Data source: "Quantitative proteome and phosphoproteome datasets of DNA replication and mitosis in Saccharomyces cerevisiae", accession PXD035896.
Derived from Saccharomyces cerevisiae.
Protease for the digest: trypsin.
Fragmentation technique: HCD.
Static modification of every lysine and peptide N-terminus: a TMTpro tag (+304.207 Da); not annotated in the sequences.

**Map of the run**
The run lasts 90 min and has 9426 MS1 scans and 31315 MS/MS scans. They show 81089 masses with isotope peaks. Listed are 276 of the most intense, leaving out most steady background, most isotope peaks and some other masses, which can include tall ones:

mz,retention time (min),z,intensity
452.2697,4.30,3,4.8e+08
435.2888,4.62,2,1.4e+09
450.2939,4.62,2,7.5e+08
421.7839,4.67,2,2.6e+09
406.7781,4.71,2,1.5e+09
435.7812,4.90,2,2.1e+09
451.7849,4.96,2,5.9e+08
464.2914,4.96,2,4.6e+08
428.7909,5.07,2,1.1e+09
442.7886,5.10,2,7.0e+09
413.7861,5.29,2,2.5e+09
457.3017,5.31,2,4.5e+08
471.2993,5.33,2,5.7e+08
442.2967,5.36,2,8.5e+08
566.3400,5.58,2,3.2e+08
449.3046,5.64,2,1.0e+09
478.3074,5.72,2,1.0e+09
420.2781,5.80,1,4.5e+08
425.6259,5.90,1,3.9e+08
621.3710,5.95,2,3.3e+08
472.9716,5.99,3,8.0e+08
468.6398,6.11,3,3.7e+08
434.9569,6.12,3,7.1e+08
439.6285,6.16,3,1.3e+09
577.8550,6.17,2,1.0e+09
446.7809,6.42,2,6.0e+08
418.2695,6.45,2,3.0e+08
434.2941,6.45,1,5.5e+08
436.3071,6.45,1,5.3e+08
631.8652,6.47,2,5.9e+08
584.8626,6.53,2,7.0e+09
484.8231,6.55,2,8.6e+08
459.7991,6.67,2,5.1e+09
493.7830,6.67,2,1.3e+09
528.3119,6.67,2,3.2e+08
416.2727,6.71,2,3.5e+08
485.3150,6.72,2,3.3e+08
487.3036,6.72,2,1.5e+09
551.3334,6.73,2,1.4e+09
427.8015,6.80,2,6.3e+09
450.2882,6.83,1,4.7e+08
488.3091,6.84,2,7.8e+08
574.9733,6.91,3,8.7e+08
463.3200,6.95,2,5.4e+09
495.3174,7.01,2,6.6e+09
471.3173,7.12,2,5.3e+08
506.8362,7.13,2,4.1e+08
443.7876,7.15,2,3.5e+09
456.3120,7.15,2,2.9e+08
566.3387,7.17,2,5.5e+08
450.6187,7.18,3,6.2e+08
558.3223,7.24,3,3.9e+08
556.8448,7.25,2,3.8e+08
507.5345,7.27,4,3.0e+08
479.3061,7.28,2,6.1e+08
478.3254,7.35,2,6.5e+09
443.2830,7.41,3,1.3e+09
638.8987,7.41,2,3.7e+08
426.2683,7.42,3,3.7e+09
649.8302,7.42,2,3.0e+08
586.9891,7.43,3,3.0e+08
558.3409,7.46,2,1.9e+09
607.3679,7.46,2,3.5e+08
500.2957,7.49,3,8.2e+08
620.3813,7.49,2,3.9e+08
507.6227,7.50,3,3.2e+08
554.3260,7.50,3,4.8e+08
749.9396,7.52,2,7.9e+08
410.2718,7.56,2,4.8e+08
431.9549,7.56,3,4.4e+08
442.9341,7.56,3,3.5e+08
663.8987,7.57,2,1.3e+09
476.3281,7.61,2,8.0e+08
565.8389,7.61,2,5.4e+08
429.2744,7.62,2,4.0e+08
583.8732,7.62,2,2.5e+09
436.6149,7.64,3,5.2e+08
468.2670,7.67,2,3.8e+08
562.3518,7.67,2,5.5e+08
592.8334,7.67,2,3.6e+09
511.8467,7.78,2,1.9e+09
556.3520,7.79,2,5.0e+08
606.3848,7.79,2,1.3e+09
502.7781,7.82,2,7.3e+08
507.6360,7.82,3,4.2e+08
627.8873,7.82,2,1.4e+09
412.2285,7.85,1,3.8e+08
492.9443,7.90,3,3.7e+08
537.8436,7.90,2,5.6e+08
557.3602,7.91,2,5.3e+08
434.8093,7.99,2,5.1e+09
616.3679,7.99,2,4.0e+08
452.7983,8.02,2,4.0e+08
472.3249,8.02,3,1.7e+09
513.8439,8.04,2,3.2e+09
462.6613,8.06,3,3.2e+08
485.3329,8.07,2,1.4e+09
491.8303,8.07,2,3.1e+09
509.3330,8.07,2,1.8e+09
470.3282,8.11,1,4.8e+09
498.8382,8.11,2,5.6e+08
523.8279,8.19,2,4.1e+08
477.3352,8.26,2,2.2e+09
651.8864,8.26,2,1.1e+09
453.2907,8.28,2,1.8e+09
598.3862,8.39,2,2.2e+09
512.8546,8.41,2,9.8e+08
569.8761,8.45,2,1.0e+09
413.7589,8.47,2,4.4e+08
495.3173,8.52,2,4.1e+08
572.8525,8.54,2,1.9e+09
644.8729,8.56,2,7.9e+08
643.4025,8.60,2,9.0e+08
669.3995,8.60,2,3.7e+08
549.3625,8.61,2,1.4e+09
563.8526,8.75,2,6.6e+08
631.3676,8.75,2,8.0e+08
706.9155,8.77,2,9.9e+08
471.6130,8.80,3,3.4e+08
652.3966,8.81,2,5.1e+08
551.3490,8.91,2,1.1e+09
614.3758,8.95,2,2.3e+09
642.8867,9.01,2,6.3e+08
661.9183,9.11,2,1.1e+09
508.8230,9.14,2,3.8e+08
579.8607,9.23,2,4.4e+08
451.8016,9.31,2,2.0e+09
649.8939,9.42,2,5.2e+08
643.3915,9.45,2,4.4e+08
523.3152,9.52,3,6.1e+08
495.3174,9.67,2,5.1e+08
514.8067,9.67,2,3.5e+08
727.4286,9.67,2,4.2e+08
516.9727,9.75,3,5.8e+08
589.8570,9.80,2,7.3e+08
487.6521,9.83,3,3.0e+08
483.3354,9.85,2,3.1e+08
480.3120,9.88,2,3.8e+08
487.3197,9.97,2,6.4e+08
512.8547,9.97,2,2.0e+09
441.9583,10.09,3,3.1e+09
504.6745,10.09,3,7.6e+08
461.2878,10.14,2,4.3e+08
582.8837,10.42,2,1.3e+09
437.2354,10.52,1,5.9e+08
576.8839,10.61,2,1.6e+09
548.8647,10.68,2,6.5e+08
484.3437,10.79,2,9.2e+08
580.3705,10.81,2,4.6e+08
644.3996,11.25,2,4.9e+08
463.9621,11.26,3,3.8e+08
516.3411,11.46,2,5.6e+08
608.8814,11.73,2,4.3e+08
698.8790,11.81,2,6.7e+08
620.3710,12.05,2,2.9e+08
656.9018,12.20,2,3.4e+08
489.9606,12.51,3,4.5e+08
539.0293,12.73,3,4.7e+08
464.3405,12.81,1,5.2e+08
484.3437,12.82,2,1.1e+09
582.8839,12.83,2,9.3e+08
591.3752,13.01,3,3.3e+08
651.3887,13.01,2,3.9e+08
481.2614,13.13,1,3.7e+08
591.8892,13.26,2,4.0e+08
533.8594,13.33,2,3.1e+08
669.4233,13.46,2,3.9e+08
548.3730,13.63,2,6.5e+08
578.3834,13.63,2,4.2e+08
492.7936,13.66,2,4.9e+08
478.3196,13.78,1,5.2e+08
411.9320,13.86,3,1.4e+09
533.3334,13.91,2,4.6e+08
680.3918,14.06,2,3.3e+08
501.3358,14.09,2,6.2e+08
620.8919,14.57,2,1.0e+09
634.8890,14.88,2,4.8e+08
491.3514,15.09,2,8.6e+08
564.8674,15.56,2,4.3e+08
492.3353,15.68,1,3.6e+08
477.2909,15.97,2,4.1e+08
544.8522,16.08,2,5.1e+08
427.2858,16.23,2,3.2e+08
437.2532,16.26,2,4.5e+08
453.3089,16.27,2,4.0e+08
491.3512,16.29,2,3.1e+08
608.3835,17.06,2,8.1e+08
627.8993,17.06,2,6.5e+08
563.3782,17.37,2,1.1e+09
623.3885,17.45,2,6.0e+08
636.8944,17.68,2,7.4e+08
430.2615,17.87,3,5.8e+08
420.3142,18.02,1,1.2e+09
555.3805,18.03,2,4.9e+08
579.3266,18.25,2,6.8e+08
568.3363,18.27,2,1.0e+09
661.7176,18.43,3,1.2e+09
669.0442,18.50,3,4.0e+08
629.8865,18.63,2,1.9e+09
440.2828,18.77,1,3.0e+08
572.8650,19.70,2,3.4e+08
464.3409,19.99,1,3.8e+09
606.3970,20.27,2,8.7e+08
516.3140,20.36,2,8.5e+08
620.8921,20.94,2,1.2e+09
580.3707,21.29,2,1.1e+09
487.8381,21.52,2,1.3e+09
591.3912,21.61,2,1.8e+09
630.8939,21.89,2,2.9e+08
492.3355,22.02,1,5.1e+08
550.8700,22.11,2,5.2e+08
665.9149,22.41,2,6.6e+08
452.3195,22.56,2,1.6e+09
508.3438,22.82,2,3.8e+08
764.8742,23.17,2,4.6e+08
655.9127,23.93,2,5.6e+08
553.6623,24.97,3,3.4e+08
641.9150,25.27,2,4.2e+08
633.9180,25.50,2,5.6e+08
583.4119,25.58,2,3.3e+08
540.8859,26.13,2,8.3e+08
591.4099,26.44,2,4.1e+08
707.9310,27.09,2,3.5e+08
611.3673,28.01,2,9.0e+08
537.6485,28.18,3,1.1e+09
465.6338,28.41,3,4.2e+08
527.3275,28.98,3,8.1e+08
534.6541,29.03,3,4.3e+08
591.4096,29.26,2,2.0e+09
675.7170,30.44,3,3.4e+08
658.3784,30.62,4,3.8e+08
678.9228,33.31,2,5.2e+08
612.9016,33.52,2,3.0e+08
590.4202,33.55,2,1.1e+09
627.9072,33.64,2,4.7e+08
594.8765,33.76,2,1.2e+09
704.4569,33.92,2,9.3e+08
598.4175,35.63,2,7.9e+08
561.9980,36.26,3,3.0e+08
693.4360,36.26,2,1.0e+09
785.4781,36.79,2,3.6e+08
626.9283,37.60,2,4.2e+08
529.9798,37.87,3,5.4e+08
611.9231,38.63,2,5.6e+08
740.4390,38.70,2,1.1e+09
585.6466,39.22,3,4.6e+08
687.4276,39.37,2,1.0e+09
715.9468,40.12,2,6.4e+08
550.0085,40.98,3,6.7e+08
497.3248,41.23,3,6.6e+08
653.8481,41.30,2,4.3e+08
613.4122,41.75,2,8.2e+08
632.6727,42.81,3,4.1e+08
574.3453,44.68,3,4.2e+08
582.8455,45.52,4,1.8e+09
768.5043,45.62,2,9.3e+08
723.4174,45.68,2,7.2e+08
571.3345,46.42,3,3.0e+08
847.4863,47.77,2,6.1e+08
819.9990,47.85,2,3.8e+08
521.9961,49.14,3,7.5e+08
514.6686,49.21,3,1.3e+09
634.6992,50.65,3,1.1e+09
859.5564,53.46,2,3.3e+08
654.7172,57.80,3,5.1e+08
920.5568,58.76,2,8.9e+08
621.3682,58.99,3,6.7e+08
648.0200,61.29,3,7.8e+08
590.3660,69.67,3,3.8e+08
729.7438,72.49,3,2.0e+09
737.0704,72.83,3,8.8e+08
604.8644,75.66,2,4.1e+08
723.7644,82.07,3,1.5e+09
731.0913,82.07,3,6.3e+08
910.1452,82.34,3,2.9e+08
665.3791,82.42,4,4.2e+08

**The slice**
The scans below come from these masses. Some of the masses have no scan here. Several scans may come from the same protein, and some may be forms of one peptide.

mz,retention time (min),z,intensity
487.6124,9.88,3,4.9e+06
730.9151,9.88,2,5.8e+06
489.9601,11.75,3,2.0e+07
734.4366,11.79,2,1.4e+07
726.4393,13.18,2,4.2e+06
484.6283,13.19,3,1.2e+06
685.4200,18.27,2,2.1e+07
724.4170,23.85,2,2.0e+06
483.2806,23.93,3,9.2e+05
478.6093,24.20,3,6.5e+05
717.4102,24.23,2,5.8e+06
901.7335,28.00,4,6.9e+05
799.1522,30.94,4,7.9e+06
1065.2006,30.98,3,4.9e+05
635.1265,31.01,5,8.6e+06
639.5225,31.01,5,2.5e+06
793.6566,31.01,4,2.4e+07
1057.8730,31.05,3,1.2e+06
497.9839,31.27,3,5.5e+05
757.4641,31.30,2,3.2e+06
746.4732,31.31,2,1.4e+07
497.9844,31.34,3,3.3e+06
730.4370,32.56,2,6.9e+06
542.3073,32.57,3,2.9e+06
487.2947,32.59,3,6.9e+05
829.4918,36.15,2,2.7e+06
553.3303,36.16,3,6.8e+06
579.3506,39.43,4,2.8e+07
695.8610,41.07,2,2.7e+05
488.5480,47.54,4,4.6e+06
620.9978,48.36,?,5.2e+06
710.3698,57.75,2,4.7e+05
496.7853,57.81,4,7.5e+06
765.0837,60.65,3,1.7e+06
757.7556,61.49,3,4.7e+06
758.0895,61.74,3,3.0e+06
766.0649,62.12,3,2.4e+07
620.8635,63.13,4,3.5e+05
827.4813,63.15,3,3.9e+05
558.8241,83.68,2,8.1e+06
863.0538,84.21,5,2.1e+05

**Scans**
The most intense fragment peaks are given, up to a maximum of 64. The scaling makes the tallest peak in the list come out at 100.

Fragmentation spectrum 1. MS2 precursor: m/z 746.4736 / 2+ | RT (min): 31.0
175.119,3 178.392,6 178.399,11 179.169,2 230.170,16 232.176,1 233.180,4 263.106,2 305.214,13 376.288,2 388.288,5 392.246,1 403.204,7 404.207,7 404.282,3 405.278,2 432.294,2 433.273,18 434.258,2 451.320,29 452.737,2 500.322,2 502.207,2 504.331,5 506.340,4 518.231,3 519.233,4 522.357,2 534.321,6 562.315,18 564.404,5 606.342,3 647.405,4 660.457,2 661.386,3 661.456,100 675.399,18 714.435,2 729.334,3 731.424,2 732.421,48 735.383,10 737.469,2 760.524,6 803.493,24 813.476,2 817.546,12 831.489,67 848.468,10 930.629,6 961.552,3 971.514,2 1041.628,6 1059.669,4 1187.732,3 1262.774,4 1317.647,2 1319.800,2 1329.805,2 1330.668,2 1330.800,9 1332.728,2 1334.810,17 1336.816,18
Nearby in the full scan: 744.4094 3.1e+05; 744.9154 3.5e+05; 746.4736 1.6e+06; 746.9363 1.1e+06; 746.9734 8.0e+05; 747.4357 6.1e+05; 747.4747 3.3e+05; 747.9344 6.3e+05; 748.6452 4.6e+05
Suggested sequence: QELGVPLK
Match confidence: confident, 99%
Assigned peaks:
intact tag 305.214
a1 405.278
b1 433.273
y1 451.320
a2 534.321
b2 562.315
y2 564.404
a3 647.405
y3 661.456
b3 675.399
b4 732.421
prec-H2O 2+ 737.469
y4 760.524
a5 803.493
b5-H2O 813.476
y5 817.546
b5 831.489
y6 930.629
b7 1041.628
y7 1059.669

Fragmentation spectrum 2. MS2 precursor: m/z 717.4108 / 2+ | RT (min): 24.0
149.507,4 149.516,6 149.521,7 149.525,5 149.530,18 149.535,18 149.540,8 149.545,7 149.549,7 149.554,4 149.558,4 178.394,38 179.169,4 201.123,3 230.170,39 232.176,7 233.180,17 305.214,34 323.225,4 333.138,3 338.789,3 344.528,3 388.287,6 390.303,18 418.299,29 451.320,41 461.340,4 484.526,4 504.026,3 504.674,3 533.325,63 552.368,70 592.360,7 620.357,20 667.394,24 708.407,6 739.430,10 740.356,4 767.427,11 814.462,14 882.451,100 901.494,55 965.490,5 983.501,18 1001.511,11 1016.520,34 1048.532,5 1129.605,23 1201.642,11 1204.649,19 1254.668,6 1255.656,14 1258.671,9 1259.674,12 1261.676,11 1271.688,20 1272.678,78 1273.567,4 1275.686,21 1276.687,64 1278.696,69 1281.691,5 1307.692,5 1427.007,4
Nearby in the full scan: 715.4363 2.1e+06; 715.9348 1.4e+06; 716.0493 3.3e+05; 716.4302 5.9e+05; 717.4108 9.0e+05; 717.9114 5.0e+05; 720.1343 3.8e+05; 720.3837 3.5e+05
Suggested sequence: LDSFDTK
Match confidence: confident, 99%
Assigned peaks:
intact tag 305.214
a1 390.303
b1 418.299
y1 451.320
b2 533.325
y2 552.368
a3 592.360
b3 620.357
y3 667.394
prec-H2O 2+ 708.407
a4 739.430
b4 767.427
y4 814.462
b5 882.451
y5 901.494
b6-H2O 965.490
b6 983.501
y6 1016.520

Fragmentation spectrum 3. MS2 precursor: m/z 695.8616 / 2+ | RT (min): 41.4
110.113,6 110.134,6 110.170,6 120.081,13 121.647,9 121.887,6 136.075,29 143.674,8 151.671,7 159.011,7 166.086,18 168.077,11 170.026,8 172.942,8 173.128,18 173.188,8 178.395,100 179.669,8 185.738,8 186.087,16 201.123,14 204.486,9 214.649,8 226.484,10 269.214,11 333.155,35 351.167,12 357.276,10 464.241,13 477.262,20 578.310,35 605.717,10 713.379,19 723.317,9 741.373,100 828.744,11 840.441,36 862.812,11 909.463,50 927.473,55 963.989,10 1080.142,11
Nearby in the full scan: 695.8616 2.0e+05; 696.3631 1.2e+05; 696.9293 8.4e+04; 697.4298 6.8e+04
Suggested sequence: GDTYVSIQGF
Match confidence: confident, 99%
Assigned peaks:
Imm-F 120.081
Imm-Y 136.075
y1 166.086
int SI-CO 173.128
int QG 186.087
int SI 201.123
y3-H2O 333.155
y3 351.167
b2 477.262
b3 578.310
a4 713.379
b4 741.373
b5 840.441
b6-H2O 909.463
b6 927.473

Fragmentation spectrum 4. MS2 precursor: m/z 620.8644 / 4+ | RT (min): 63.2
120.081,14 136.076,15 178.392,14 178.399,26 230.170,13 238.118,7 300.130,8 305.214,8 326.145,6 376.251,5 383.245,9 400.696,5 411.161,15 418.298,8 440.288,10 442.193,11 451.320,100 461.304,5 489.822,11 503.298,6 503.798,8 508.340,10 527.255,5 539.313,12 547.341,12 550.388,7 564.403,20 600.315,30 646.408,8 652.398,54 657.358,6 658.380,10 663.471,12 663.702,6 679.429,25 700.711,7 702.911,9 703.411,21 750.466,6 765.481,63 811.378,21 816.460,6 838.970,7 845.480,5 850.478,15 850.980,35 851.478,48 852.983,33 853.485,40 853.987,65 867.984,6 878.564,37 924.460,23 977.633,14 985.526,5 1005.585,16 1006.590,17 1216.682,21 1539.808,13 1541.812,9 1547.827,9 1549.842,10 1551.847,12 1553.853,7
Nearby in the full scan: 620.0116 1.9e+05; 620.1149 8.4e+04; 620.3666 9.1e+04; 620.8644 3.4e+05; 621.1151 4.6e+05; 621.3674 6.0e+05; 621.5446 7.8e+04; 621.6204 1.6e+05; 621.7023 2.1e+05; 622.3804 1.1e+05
Suggested sequence: AYLLLVQGGNAAPSAADIK
Match confidence: confident, 99%
Assigned peaks:
Imm-Y 136.076
int GGNA 300.130
intact tag 305.214
b1 376.251
int PSAAD 442.193
y1 451.320
y7 2+ 503.298
b2 539.313
y2 564.403
b3 652.398
y3 679.429
y4 750.466
b4 765.481
b5 878.564
b6 977.633
y7 1005.585
y7 iso1 1006.590

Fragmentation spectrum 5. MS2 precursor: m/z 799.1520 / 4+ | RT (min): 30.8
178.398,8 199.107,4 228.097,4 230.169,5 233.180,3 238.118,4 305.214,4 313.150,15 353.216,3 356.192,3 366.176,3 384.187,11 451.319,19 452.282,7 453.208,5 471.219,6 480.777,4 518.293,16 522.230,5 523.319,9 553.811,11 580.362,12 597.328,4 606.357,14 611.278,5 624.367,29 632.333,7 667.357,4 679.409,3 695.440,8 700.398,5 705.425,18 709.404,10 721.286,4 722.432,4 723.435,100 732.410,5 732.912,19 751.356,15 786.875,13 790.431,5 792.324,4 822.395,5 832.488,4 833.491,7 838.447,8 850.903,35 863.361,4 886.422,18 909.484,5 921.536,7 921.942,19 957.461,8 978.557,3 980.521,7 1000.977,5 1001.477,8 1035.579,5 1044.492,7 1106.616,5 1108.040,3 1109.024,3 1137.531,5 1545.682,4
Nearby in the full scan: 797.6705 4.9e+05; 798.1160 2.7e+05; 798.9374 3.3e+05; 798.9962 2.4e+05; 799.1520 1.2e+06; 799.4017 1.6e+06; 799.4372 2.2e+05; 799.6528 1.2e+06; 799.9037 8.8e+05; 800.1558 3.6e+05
Suggested sequence: FATVPTGGASSAAAGAAGAAAGGDAAEEEK plus a sodium ion in place of a proton (+21.982 Da), site not determined
Match confidence: probable, 90%
Assigned peaks:
int PT 199.107
intact tag 305.214
int PTGG 313.150
int PTGGA 384.187
y1 451.319
b1 452.282
int PTGGAS 471.219
b2 523.319
y2 580.362
b3-H2O 606.357
b3 624.367
a4 695.440
b4-H2O 705.425
y3 709.404
b4 723.435
y13 2+ 751.356
y14 2+ 786.875
y15 2+ 822.395
y4 838.447
y16 2+ 850.903
y17 2+ 886.422
y5 909.484
b6 921.536
y18 2+ 921.942
y19 2+ 957.461
b7 978.557
y6 980.521
y20 2+ 1000.977
y20 2+ iso1 1001.477
b8 1035.579
y21 2+ 1044.492
b9 1106.616

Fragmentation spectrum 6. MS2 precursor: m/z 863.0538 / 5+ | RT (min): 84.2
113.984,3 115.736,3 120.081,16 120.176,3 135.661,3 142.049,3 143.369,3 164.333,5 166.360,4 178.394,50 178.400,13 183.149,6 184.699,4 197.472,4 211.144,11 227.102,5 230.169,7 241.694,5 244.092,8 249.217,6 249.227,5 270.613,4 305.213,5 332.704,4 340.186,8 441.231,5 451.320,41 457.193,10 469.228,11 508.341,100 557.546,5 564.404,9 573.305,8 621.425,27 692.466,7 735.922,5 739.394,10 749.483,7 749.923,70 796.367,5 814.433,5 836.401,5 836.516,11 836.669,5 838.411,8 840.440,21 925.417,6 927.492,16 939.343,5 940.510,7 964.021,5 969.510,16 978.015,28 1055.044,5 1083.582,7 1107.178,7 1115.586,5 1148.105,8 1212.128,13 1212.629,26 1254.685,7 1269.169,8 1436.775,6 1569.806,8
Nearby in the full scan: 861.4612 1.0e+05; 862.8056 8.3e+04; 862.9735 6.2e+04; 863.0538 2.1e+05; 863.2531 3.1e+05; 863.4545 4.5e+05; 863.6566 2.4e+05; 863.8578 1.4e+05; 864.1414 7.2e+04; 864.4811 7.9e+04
Suggested sequence: EFGTTPEKPEETPLEELAETFQDTFSGALGK
Match confidence: probable, 90%
Assigned peaks:
Imm-F 120.081
int PL-CO 183.149
int PL 211.144
int PE 227.102
int QD 244.092
intact tag 305.213
int PLE 340.186
int ETPL 441.231
y1 451.320
int PEET 457.193
int PLEE 469.228
y2 508.341
y3 621.425
y4 692.466
b4 739.394
y5 749.483
b8 2+ 749.923
y6 836.516
b5 840.440
b11 2+ 927.492
b12-NH3 2+ 969.510
b12 2+ 978.015
b16 2+ 1212.128
b16 2+ iso1 1212.629

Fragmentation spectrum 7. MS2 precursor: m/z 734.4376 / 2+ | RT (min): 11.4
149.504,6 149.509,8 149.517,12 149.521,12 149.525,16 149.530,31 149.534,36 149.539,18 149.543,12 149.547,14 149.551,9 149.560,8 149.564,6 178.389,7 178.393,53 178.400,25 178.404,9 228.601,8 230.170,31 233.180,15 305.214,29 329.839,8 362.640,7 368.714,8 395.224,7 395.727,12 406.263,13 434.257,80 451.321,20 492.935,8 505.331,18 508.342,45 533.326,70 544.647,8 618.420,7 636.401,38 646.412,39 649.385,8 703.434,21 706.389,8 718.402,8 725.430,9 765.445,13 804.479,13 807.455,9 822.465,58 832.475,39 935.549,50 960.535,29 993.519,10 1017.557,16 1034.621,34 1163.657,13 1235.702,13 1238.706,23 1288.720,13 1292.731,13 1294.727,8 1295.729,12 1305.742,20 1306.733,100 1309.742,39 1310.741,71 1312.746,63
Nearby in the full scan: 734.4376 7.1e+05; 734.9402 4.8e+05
Suggested sequence: EVLGEQGK
Match confidence: confident, 99%
Assigned peaks:
intact tag 305.214
a1 406.263
b1 434.257
y1 451.321
a2 505.331
y2 508.342
b2 533.326
a3 618.420
y3 636.401
b3 646.412
b4 703.434
prec-H2O 2+ 725.430
y4 765.445
a5 804.479
y5 822.465
b5 832.475
y6 935.549
b6 960.535
b7 1017.557
y7 1034.621

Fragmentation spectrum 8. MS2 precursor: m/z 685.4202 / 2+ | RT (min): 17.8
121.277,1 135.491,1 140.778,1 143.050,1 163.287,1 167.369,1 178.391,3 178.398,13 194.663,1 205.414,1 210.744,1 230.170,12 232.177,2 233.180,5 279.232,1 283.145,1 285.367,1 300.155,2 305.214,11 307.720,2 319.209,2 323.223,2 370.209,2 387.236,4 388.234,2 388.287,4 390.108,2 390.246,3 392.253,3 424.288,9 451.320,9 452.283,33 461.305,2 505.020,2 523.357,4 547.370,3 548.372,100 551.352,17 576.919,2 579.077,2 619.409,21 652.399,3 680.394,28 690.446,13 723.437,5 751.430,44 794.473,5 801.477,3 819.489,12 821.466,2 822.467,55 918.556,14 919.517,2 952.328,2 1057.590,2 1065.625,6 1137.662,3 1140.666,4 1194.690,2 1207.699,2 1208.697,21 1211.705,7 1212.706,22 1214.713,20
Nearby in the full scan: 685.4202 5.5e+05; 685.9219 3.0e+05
Suggested sequence: FVEAAPK
Match confidence: confident, 99%
Assigned peaks:
int VEA 300.155
intact tag 305.214
a1 424.288
y1 451.320
b1 452.283
a2 523.357
y2 548.372
b2 551.352
y3 619.409
a3 652.399
b3 680.394
y4 690.446
a4 723.437
b4 751.430
a5 794.473
y5-H2O 801.477
y5 819.489
b5 822.467
y6 918.556
b6 919.517

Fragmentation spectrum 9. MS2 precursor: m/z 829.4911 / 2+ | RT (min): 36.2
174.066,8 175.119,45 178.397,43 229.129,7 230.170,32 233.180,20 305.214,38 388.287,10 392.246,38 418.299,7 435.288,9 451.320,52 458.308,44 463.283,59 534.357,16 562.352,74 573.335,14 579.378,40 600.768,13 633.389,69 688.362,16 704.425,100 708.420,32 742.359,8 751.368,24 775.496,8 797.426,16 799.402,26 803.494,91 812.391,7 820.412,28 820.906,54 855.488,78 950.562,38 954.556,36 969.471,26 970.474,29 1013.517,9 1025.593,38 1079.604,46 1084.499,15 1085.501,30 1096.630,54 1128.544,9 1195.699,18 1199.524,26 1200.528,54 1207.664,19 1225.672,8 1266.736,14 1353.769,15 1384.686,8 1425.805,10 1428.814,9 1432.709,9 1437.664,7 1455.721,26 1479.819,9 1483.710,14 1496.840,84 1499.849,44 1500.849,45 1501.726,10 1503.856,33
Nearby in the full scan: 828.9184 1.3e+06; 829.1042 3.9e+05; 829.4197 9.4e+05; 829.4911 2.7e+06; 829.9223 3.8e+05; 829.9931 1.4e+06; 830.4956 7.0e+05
Suggested sequence: SAVAAVFEQK
Match confidence: confident, 99%
Assigned peaks:
intact tag 305.214
b1 392.246
a2 435.288
y1 451.320
b2 463.283
a3 534.357
b3 562.352
y2 579.378
b4 633.389
b5 704.425
y3 708.420
a6 775.496
b6 803.494
y4 855.488
b7 950.562
y5 954.556
y6 1025.593
b8 1079.604
y7 1096.630
y8 1195.699
b9 1207.664
y9 1266.736

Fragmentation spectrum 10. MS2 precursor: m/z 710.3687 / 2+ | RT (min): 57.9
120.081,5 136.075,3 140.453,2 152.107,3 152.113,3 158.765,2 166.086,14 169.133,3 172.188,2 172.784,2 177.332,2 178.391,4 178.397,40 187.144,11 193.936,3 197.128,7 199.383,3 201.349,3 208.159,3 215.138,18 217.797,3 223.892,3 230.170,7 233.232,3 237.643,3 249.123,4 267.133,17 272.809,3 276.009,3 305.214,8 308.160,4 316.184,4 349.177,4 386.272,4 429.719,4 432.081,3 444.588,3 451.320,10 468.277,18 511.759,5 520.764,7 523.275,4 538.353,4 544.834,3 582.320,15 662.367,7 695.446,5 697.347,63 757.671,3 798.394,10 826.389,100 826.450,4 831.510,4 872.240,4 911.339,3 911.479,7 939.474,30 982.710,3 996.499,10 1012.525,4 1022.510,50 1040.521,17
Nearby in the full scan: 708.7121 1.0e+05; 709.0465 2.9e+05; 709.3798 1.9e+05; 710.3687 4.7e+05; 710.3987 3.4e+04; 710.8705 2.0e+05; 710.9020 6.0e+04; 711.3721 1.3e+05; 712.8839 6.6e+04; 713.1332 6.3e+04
Suggested sequence: YNDELTLTF
Match confidence: confident, 99%
Assigned peaks:
Imm-F 120.081
Imm-Y 136.075
y1 166.086
int LT-CO 187.144
int LT-H2O 197.128
int LT 215.138
y2-H2O 249.123
y2 267.133
intact tag 305.214
int TLT 316.184
b1 468.277
b2 582.320
b3 697.347
a4 798.394
b4 826.389
a5 911.479
b5 939.474
a6 1012.525
b6-H2O 1022.510
b6 1040.521

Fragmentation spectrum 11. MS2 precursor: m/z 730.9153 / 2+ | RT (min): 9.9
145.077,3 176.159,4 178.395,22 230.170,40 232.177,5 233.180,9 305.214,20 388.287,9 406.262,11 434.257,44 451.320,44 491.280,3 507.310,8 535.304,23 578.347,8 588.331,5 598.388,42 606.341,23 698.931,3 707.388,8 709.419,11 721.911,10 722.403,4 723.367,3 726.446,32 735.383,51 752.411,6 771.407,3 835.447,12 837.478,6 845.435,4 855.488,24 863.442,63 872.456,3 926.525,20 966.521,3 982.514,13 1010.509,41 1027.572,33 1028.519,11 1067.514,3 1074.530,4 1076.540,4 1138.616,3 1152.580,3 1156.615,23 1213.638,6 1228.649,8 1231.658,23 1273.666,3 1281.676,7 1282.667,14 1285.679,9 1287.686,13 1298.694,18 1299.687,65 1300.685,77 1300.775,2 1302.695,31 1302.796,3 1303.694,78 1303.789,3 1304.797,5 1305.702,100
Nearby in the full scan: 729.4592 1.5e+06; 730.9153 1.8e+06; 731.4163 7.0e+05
Suggested sequence: ETAEQFK
Match confidence: confident, 99%
Assigned peaks:
intact tag 305.214
a1 406.262
b1 434.257
y1 451.320
a2 507.310
b2 535.304
a3 578.347
b3-H2O 588.331
y2 598.388
b3 606.341
a4 707.388
y3-NH3 709.419
prec-H2O 2+ 721.911
prec-NH3 2+ 722.403
y3 726.446
b4 735.383
a5 835.447
y4-H2O 837.478
b5-H2O 845.435
y4 855.488
b5 863.442
y5 926.525
a6 982.514
b6 1010.509
y6 1027.572

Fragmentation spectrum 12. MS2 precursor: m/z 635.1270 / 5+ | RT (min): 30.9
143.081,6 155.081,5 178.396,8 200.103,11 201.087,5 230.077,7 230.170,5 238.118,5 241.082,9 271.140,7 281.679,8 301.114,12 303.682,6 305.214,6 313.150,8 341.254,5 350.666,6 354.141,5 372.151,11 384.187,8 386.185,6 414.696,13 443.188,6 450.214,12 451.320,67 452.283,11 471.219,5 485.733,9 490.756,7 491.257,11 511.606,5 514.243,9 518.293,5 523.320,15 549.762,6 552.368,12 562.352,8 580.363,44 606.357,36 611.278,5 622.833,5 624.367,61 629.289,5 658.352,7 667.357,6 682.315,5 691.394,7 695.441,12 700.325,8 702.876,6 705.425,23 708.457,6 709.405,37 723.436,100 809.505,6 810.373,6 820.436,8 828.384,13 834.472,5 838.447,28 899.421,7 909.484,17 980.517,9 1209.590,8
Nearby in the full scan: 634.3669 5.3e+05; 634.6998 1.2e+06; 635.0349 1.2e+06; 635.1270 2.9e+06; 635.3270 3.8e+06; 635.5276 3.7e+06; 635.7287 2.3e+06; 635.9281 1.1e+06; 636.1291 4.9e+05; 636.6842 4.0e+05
Compared with scan 5, this peptide measures about 21.98 Da lighter. The peaks in common include scan 5's b3, b4, y1, y2, y3, y4, y5 and y6.
Suggested sequence: FATVPTGGASSAAAGAAGAAAGGDAAEEEK
Match confidence: probable, 90%
Assigned peaks:
int AA 143.081
int AAG 200.103
int AE 201.087
int GGD 230.077
int AAAG 271.140
y2-H2O 2+ 281.679
int AGGD 301.114
intact tag 305.214
int PTGG 313.150
int PTGGA 384.187
y1 451.320
b1 452.283
int PTGGAS 471.219
b2 523.320
y2-H2O 562.352
y2 580.363
b3-H2O 606.357
b3 624.367
y3-H2O 691.394
a4 695.441
b4-H2O 705.425
y3 709.405
b4 723.436
y4-H2O 820.436
y4 838.447
y5 909.484
y6 980.517
y9 1209.590

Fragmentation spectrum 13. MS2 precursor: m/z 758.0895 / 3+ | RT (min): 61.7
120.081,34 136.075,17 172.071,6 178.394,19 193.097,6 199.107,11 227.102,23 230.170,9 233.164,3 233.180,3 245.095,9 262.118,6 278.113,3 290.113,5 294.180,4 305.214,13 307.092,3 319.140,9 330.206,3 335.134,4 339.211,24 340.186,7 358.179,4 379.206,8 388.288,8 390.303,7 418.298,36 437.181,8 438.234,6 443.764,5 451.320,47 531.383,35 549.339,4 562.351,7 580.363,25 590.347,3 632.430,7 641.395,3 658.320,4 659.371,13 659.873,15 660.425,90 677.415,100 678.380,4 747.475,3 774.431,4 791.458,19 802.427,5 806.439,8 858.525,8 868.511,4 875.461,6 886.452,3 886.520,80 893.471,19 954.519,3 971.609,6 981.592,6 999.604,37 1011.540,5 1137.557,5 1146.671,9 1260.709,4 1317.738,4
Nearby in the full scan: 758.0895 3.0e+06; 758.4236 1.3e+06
Suggested sequence: LIEPELFNGYNPEK isolated at M+1
Match confidence: confident, 99%
Assigned peaks:
Imm-F 120.081
Imm-Y 136.075
int NG 172.071
int EP-CO 199.107
int EP 227.102
int FN 262.118
int YN 278.113
intact tag 305.214
int FNG 319.140
y3-H2O 2+ 330.206
int NGY 335.134
y3 2+ 339.211
int IEP 340.186
a1 390.303
b1 418.298
y1 451.320
b2 531.383
y2-H2O 562.351
y2 580.363
a3 632.430
int PELFNG 658.320
b3 660.425
y3 677.415
y4-NH3 774.431
y4 791.458
a5 858.525
b5-H2O 868.511
b5 886.520
y5 954.519
a6 971.609
b6-H2O 981.592
b6 999.604
y6 1011.540
b7 1146.671
b8 1260.709
b9 1317.738

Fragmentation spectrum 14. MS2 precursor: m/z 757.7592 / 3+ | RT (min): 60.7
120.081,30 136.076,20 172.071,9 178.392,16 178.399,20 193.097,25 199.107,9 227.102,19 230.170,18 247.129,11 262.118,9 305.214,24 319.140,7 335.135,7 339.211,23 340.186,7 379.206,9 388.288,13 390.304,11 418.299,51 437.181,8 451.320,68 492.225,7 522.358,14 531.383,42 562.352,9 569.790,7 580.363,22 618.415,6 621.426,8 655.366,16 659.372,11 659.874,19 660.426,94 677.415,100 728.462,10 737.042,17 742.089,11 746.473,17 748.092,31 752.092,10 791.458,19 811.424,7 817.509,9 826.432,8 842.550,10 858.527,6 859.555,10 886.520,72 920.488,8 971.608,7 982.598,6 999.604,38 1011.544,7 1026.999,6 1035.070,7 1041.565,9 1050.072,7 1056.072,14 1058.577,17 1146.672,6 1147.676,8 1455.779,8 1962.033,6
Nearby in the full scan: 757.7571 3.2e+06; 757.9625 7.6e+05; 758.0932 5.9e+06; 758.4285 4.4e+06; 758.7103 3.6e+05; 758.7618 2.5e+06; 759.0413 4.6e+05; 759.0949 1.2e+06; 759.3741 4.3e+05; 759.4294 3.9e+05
Suggested sequence: LIEPELFNGYNPEK
Match confidence: probable, 90%
Assigned peaks:
Imm-F 120.081
Imm-Y 136.076
int NG 172.071
int EP-CO 199.107
int EP 227.102
int FN 262.118
intact tag 305.214
int FNG 319.140
int NGY 335.135
y3 2+ 339.211
int IEP 340.186
a1 390.304
b1 418.299
y1 451.320
b2 531.383
y2-H2O 562.352
y2 580.363
b3 660.426
y3 677.415
y4 791.458
a5 858.527
b5 886.520
a6 971.608
b6 999.604
y6 1011.544
b7 1146.672
b7 iso1 1147.676

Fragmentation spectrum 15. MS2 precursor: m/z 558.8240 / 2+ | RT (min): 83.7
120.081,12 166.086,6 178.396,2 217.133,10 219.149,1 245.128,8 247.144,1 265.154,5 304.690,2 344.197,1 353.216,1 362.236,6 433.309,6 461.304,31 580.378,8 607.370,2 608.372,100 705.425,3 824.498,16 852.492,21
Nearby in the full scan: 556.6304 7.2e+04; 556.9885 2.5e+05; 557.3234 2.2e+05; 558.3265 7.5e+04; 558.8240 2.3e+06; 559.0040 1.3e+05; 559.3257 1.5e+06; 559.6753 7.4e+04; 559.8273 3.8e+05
Suggested sequence: GVFPFVF
Match confidence: confident, 99%
Assigned peaks:
Imm-F 120.081
y1 166.086
int FP-CO 217.133
int FP 245.128
y2-H2O 247.144
y2 265.154
int VFP 344.197
b1 362.236
a2 433.309
b2 461.304
a3 580.378
b3 608.372
b4 705.425
a5 824.498
b5 852.492

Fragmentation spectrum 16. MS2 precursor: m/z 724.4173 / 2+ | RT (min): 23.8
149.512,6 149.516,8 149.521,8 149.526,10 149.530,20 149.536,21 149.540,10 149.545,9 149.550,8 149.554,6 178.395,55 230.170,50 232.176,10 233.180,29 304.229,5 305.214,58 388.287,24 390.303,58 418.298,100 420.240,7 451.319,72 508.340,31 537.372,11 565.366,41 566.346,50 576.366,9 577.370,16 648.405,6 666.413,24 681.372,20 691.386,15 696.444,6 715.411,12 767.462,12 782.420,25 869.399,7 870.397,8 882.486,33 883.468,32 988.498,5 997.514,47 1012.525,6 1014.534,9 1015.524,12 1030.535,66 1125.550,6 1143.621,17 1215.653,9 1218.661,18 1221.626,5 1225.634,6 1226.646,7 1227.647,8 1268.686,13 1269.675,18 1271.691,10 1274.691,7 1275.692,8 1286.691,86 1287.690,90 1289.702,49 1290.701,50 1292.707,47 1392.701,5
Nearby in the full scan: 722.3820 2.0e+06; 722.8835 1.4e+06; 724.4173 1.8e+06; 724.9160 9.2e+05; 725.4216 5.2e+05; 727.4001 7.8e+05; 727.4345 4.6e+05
Suggested sequence: IFTTDDK
Match confidence: confident, 99%
Assigned peaks:
intact tag 305.214
a1 390.303
b1 418.298
y1 451.319
a2 537.372
b2 565.366
y2 566.346
b3-H2O 648.405
b3 666.413
y3 681.372
prec-H2O 2+ 715.411
b4 767.462
y4 782.420
b5 882.486
y5 883.468
b6 997.514
y6-H2O 1012.525
y6 1030.535

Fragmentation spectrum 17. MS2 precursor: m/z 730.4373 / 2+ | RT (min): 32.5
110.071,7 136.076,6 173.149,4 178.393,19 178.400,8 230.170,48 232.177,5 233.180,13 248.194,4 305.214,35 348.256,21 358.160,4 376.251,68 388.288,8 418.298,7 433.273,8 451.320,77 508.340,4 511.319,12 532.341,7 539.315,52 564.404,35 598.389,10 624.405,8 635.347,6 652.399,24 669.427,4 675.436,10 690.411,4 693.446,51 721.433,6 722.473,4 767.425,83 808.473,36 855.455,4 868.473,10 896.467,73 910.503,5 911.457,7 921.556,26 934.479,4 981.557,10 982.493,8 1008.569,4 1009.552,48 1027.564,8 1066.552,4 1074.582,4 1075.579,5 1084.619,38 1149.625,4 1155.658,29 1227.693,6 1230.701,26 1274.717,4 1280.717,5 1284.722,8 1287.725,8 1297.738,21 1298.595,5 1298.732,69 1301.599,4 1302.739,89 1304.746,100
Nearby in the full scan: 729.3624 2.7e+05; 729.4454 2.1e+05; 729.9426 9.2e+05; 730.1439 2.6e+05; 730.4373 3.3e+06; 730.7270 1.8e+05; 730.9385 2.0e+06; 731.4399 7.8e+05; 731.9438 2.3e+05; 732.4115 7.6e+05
Suggested sequence: AYLDELK
Match confidence: confident, 99%
Assigned peaks:
Imm-Y 136.076
intact tag 305.214
a1 348.256
int LDE 358.160
b1 376.251
y1 451.320
a2 511.319
b2 539.315
y2 564.404
a3 624.405
b3 652.399
y3-H2O 675.436
y3 693.446
prec-H2O 2+ 721.433
b4 767.425
y4 808.473
a5 868.473
b5 896.467
y5 921.556
a6 981.557
b6 1009.552
y6 1084.619

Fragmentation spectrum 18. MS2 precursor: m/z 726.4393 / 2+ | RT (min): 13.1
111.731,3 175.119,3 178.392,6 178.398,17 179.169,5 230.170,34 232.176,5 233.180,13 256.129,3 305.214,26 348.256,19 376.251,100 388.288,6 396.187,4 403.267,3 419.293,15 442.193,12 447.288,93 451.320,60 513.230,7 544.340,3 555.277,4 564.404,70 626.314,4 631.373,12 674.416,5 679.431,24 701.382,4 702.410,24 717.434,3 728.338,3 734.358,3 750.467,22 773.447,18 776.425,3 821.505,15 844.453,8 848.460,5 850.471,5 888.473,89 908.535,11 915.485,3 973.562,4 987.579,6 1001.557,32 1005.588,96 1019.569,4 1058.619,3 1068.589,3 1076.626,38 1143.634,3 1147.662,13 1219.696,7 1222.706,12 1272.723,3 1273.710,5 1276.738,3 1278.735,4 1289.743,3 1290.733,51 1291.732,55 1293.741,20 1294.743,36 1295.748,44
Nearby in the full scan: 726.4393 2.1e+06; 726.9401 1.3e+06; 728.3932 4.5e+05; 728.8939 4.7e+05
Compared with scan 4, the neutral mass is about 1028.56 Da lighter. Recurring here: that scan's b1, y1, y2, y3, y4 and y7.
Suggested sequence: AAPSAADIK
Match confidence: confident, 99%
Assigned peaks:
int APS 256.129
intact tag 305.214
a1 348.256
b1 376.251
a2 419.293
int PSAAD 442.193
b2 447.288
y1 451.320
b3 544.340
int PSAADI 555.277
y2 564.404
b4 631.373
a5 674.416
y3 679.431
b5 702.410
prec-H2O 2+ 717.434
y4 750.467
b6 773.447
y5 821.505
b7 888.473
y6 908.535
a8 973.562
y7-H2O 987.579
b8 1001.557
y7 1005.588
y8-H2O 1058.619
y8 1076.626

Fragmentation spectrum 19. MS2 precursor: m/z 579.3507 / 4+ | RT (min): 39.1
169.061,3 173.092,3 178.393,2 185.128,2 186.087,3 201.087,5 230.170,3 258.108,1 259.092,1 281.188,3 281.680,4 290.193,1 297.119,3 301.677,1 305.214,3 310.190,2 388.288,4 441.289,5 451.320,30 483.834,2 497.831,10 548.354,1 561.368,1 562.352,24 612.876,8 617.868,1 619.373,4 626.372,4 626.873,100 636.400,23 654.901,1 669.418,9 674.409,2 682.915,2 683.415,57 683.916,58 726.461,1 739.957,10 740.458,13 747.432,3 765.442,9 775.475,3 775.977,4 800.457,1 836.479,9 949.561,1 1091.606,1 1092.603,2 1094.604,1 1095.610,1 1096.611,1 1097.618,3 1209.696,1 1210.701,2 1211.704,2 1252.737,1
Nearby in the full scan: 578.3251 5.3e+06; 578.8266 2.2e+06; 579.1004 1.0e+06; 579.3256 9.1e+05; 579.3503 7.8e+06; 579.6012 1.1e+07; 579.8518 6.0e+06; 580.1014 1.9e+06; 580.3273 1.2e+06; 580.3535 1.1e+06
Suggested sequence: KGSLEEIIAEGQK
Match confidence: confident, 99%
Assigned peaks:
int AE-CO 173.092
int IA 185.128
int GQ 186.087
int AE 201.087
int AEG 258.108
int EE 259.092
y2-NH3 2+ 281.680
y2 2+ 290.193
intact tag 305.214
y3-NH3 2+ 310.190
b3 2+ 441.289
y1 451.320
b4 2+ 497.831
y2-H2O 561.368
b5 2+ 562.352
b6-H2O 2+ 617.868
y3-NH3 619.373
b6 2+ 626.873
y3 636.400
b7-H2O 2+ 674.409
b7 2+ 683.415
b7 2+ iso1 683.916
b8 2+ 739.957
b8 2+ iso1 740.458
y4-H2O 747.432
y4 765.442
b9 2+ 775.475
b9 2+ iso1 775.977
y5 836.479
y6 949.561
b6 1252.737

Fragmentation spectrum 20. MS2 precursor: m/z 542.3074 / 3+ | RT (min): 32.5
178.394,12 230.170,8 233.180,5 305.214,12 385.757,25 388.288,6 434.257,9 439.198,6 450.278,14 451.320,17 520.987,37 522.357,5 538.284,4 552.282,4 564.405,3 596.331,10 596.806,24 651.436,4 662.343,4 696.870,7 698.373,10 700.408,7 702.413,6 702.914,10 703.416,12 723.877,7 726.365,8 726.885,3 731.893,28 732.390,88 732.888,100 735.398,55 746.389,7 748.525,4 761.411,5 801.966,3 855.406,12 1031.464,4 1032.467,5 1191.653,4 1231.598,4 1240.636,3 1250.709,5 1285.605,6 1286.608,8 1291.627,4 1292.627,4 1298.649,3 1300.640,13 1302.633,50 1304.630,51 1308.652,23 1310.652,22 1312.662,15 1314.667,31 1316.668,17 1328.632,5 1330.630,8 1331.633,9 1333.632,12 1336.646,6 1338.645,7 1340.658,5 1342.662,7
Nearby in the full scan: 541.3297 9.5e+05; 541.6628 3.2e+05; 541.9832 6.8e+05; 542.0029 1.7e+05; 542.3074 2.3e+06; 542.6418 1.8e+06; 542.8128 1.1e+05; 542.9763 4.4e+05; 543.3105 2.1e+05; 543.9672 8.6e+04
Suggested sequence: unassigned

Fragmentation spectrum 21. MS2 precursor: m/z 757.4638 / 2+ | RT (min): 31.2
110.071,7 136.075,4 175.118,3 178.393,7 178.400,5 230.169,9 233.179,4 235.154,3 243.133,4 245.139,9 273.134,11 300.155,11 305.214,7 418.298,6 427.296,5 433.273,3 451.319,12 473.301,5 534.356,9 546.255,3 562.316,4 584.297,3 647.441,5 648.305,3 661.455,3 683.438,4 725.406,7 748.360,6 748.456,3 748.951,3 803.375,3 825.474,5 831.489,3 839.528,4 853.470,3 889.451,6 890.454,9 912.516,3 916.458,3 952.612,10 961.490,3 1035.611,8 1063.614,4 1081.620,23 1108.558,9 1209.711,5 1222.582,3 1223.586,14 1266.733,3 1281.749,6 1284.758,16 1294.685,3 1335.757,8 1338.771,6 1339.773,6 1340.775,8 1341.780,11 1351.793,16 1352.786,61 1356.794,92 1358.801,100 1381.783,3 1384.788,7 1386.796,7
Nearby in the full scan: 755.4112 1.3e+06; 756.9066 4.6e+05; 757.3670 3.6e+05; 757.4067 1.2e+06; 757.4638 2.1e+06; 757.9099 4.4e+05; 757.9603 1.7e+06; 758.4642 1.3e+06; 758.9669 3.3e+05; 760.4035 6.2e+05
Suggested sequence: none found

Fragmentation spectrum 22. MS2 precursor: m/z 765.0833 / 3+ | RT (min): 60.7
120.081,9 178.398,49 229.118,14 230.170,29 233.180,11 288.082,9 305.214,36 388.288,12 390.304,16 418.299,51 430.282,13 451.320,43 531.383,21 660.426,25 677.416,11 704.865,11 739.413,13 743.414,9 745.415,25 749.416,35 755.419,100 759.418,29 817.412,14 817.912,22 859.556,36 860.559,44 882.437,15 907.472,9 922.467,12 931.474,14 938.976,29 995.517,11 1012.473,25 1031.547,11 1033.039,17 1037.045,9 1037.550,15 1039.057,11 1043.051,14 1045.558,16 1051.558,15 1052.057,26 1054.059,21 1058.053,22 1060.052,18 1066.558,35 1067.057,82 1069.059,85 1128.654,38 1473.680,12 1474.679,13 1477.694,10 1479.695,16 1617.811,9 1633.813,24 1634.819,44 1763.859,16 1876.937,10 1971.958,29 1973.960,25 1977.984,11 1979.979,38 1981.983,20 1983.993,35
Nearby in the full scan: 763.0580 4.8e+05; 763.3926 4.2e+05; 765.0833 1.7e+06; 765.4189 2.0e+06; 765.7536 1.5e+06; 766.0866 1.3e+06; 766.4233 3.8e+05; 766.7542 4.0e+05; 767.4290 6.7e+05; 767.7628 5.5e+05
Suggested sequence: no confident match

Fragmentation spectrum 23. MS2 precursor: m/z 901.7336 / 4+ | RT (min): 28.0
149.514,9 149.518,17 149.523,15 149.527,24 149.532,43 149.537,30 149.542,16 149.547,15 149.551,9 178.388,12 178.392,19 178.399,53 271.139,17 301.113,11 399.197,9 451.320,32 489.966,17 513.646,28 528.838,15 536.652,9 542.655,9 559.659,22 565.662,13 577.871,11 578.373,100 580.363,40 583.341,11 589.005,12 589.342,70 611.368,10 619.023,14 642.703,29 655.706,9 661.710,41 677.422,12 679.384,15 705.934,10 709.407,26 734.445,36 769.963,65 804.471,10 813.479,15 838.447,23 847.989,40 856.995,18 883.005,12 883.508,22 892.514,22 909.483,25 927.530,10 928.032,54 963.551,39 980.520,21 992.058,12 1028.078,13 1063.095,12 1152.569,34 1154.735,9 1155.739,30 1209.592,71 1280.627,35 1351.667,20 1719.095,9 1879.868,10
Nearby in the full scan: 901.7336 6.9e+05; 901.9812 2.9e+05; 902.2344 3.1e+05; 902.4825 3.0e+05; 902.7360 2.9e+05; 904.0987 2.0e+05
Compared with scan 12, the neutral mass is about 432.31 Da heavier. Recurring here: scan 12's y1, y2, y3, y4, y5, y6 and y9. Shifted by that mass: scan 12's b4 to 1155.739 (b5 here).
Suggested sequence: KFATVPTGGASSAAAGAAGAAAGGDAAEEEK
Match confidence: confident, 99%
Assigned peaks:
int AAAG 271.139
int AGGD 301.113
y1 451.320
b4 2+ 528.838
b5 2+ 578.373
y2 580.363
b7 2+ 677.422
b8 2+ 705.934
y3 709.407
b9 2+ 734.445
b10 2+ 769.963
b11-H2O 2+ 804.471
b11 2+ 813.479
y4 838.447
b12-H2O 2+ 847.989
b12 2+ 856.995
b13-H2O 2+ 883.508
b13 2+ 892.514
y5 909.483
b14 2+ 928.032
b15 2+ 963.551
y6 980.520
b16 2+ 992.058
b18 2+ 1063.095
y8 1152.569
b5 1155.739
y9 1209.592
y10 1280.627
y11 1351.667

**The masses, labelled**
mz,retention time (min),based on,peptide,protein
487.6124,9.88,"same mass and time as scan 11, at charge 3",ETAEQFK,FAS2
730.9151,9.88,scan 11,ETAEQFK,FAS2
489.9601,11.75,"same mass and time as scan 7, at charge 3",EVLGEQGK,CDC19
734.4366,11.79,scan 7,EVLGEQGK,CDC19
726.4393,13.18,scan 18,AAPSAADIK,RPP2B
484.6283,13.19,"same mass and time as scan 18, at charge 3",AAPSAADIK,RPP2B
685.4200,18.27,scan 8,FVEAAPK,MNP1
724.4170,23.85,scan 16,IFTTDDK,CDC19
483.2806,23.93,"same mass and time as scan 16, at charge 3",IFTTDDK,CDC19
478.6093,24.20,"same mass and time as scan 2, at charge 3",LDSFDTK,MNP1
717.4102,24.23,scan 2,LDSFDTK,MNP1
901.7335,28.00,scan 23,KFATVPTGGASSAAAGAAGAAAGGDAAEEEK,RPP2B
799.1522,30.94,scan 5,FATVPTGGASSAAAGAAGAAAGGDAAEEEK with a sodium ion in place of a proton (+21.982 Da); the site is not settled,RPP2B
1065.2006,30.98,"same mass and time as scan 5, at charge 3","FATVPTGGASSAAAGAAGAAAGGDAAEEEK plus a sodium ion in place of a proton (+21.982 Da), site not determined",RPP2B
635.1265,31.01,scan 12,FATVPTGGASSAAAGAAGAAAGGDAAEEEK,RPP2B
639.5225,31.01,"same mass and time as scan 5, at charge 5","FATVPTGGASSAAAGAAGAAAGGDAAEEEK, carrying a sodium ion in place of a proton (+21.982 Da) at an undetermined site",RPP2B
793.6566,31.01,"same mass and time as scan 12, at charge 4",FATVPTGGASSAAAGAAGAAAGGDAAEEEK,RPP2B
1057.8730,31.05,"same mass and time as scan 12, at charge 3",FATVPTGGASSAAAGAAGAAAGGDAAEEEK,RPP2B
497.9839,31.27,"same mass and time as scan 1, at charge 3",QELGVPLK,COX6
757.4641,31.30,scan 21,unlabelled,-
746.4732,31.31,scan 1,QELGVPLK,COX6
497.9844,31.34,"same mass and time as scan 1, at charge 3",QELGVPLK,COX6
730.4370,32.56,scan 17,AYLDELK,COX6
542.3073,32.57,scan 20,unlabelled,-
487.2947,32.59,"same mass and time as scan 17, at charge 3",AYLDELK,COX6
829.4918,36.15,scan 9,SAVAAVFEQK,CDC19
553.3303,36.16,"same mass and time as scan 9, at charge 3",SAVAAVFEQK,CDC19
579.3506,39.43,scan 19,KGSLEEIIAEGQK,RPP2B
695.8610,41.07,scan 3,GDTYVSIQGF,CDC19
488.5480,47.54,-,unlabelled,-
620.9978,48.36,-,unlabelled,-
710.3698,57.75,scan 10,YNDELTLTF,CAM1 (or a close relative)
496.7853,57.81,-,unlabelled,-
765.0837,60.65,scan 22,unlabelled,-
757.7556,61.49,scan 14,LIEPELFNGYNPEK,FAS2
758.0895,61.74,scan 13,LIEPELFNGYNPEK isolated at M+1,FAS2
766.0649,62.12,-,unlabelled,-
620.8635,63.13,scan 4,AYLLLVQGGNAAPSAADIK,RPP2B
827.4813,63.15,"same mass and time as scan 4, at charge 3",AYLLLVQGGNAAPSAADIK,RPP2B
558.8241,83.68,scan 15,GVFPFVF,CDC19
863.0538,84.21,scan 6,EFGTTPEKPEETPLEELAETFQDTFSGALGK,FAS2

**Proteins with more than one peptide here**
- Scans 1 and 17: 2 peptides of Cytochrome c oxidase subunit 6, mitochondrial (COX6, P00427). These scans cover residues 123-129 and 133-140 of its 148 residues.
- Scans 2 and 8: 2 peptides of Large ribosomal subunit protein bL12m (MNP1, P53163). These scans cover residues 131-137 and 160-166 of its 194 residues.
- Scans 3, 7, 9, 15 and 16: 5 peptides of Pyruvate kinase 1 (CDC19, P00549). These scans cover residues 110-116, 226-233, 385-394, 438-444 and 476-485 of its 500 residues.
- Scans 4, 5, 12, 18, 19 and 23: 5 peptides of Large ribosomal subunit protein P2B (RPP2B, P02400). These scans cover residues 6-24 and 49-92 of its 110 residues.
- Scans 6, 11, 13 and 14: 3 peptides of Fatty acid synthase subunit alpha (FAS2, P19097). These scans cover residues 193-223, 1105-1118 and 1139-1145 of its 1887 residues.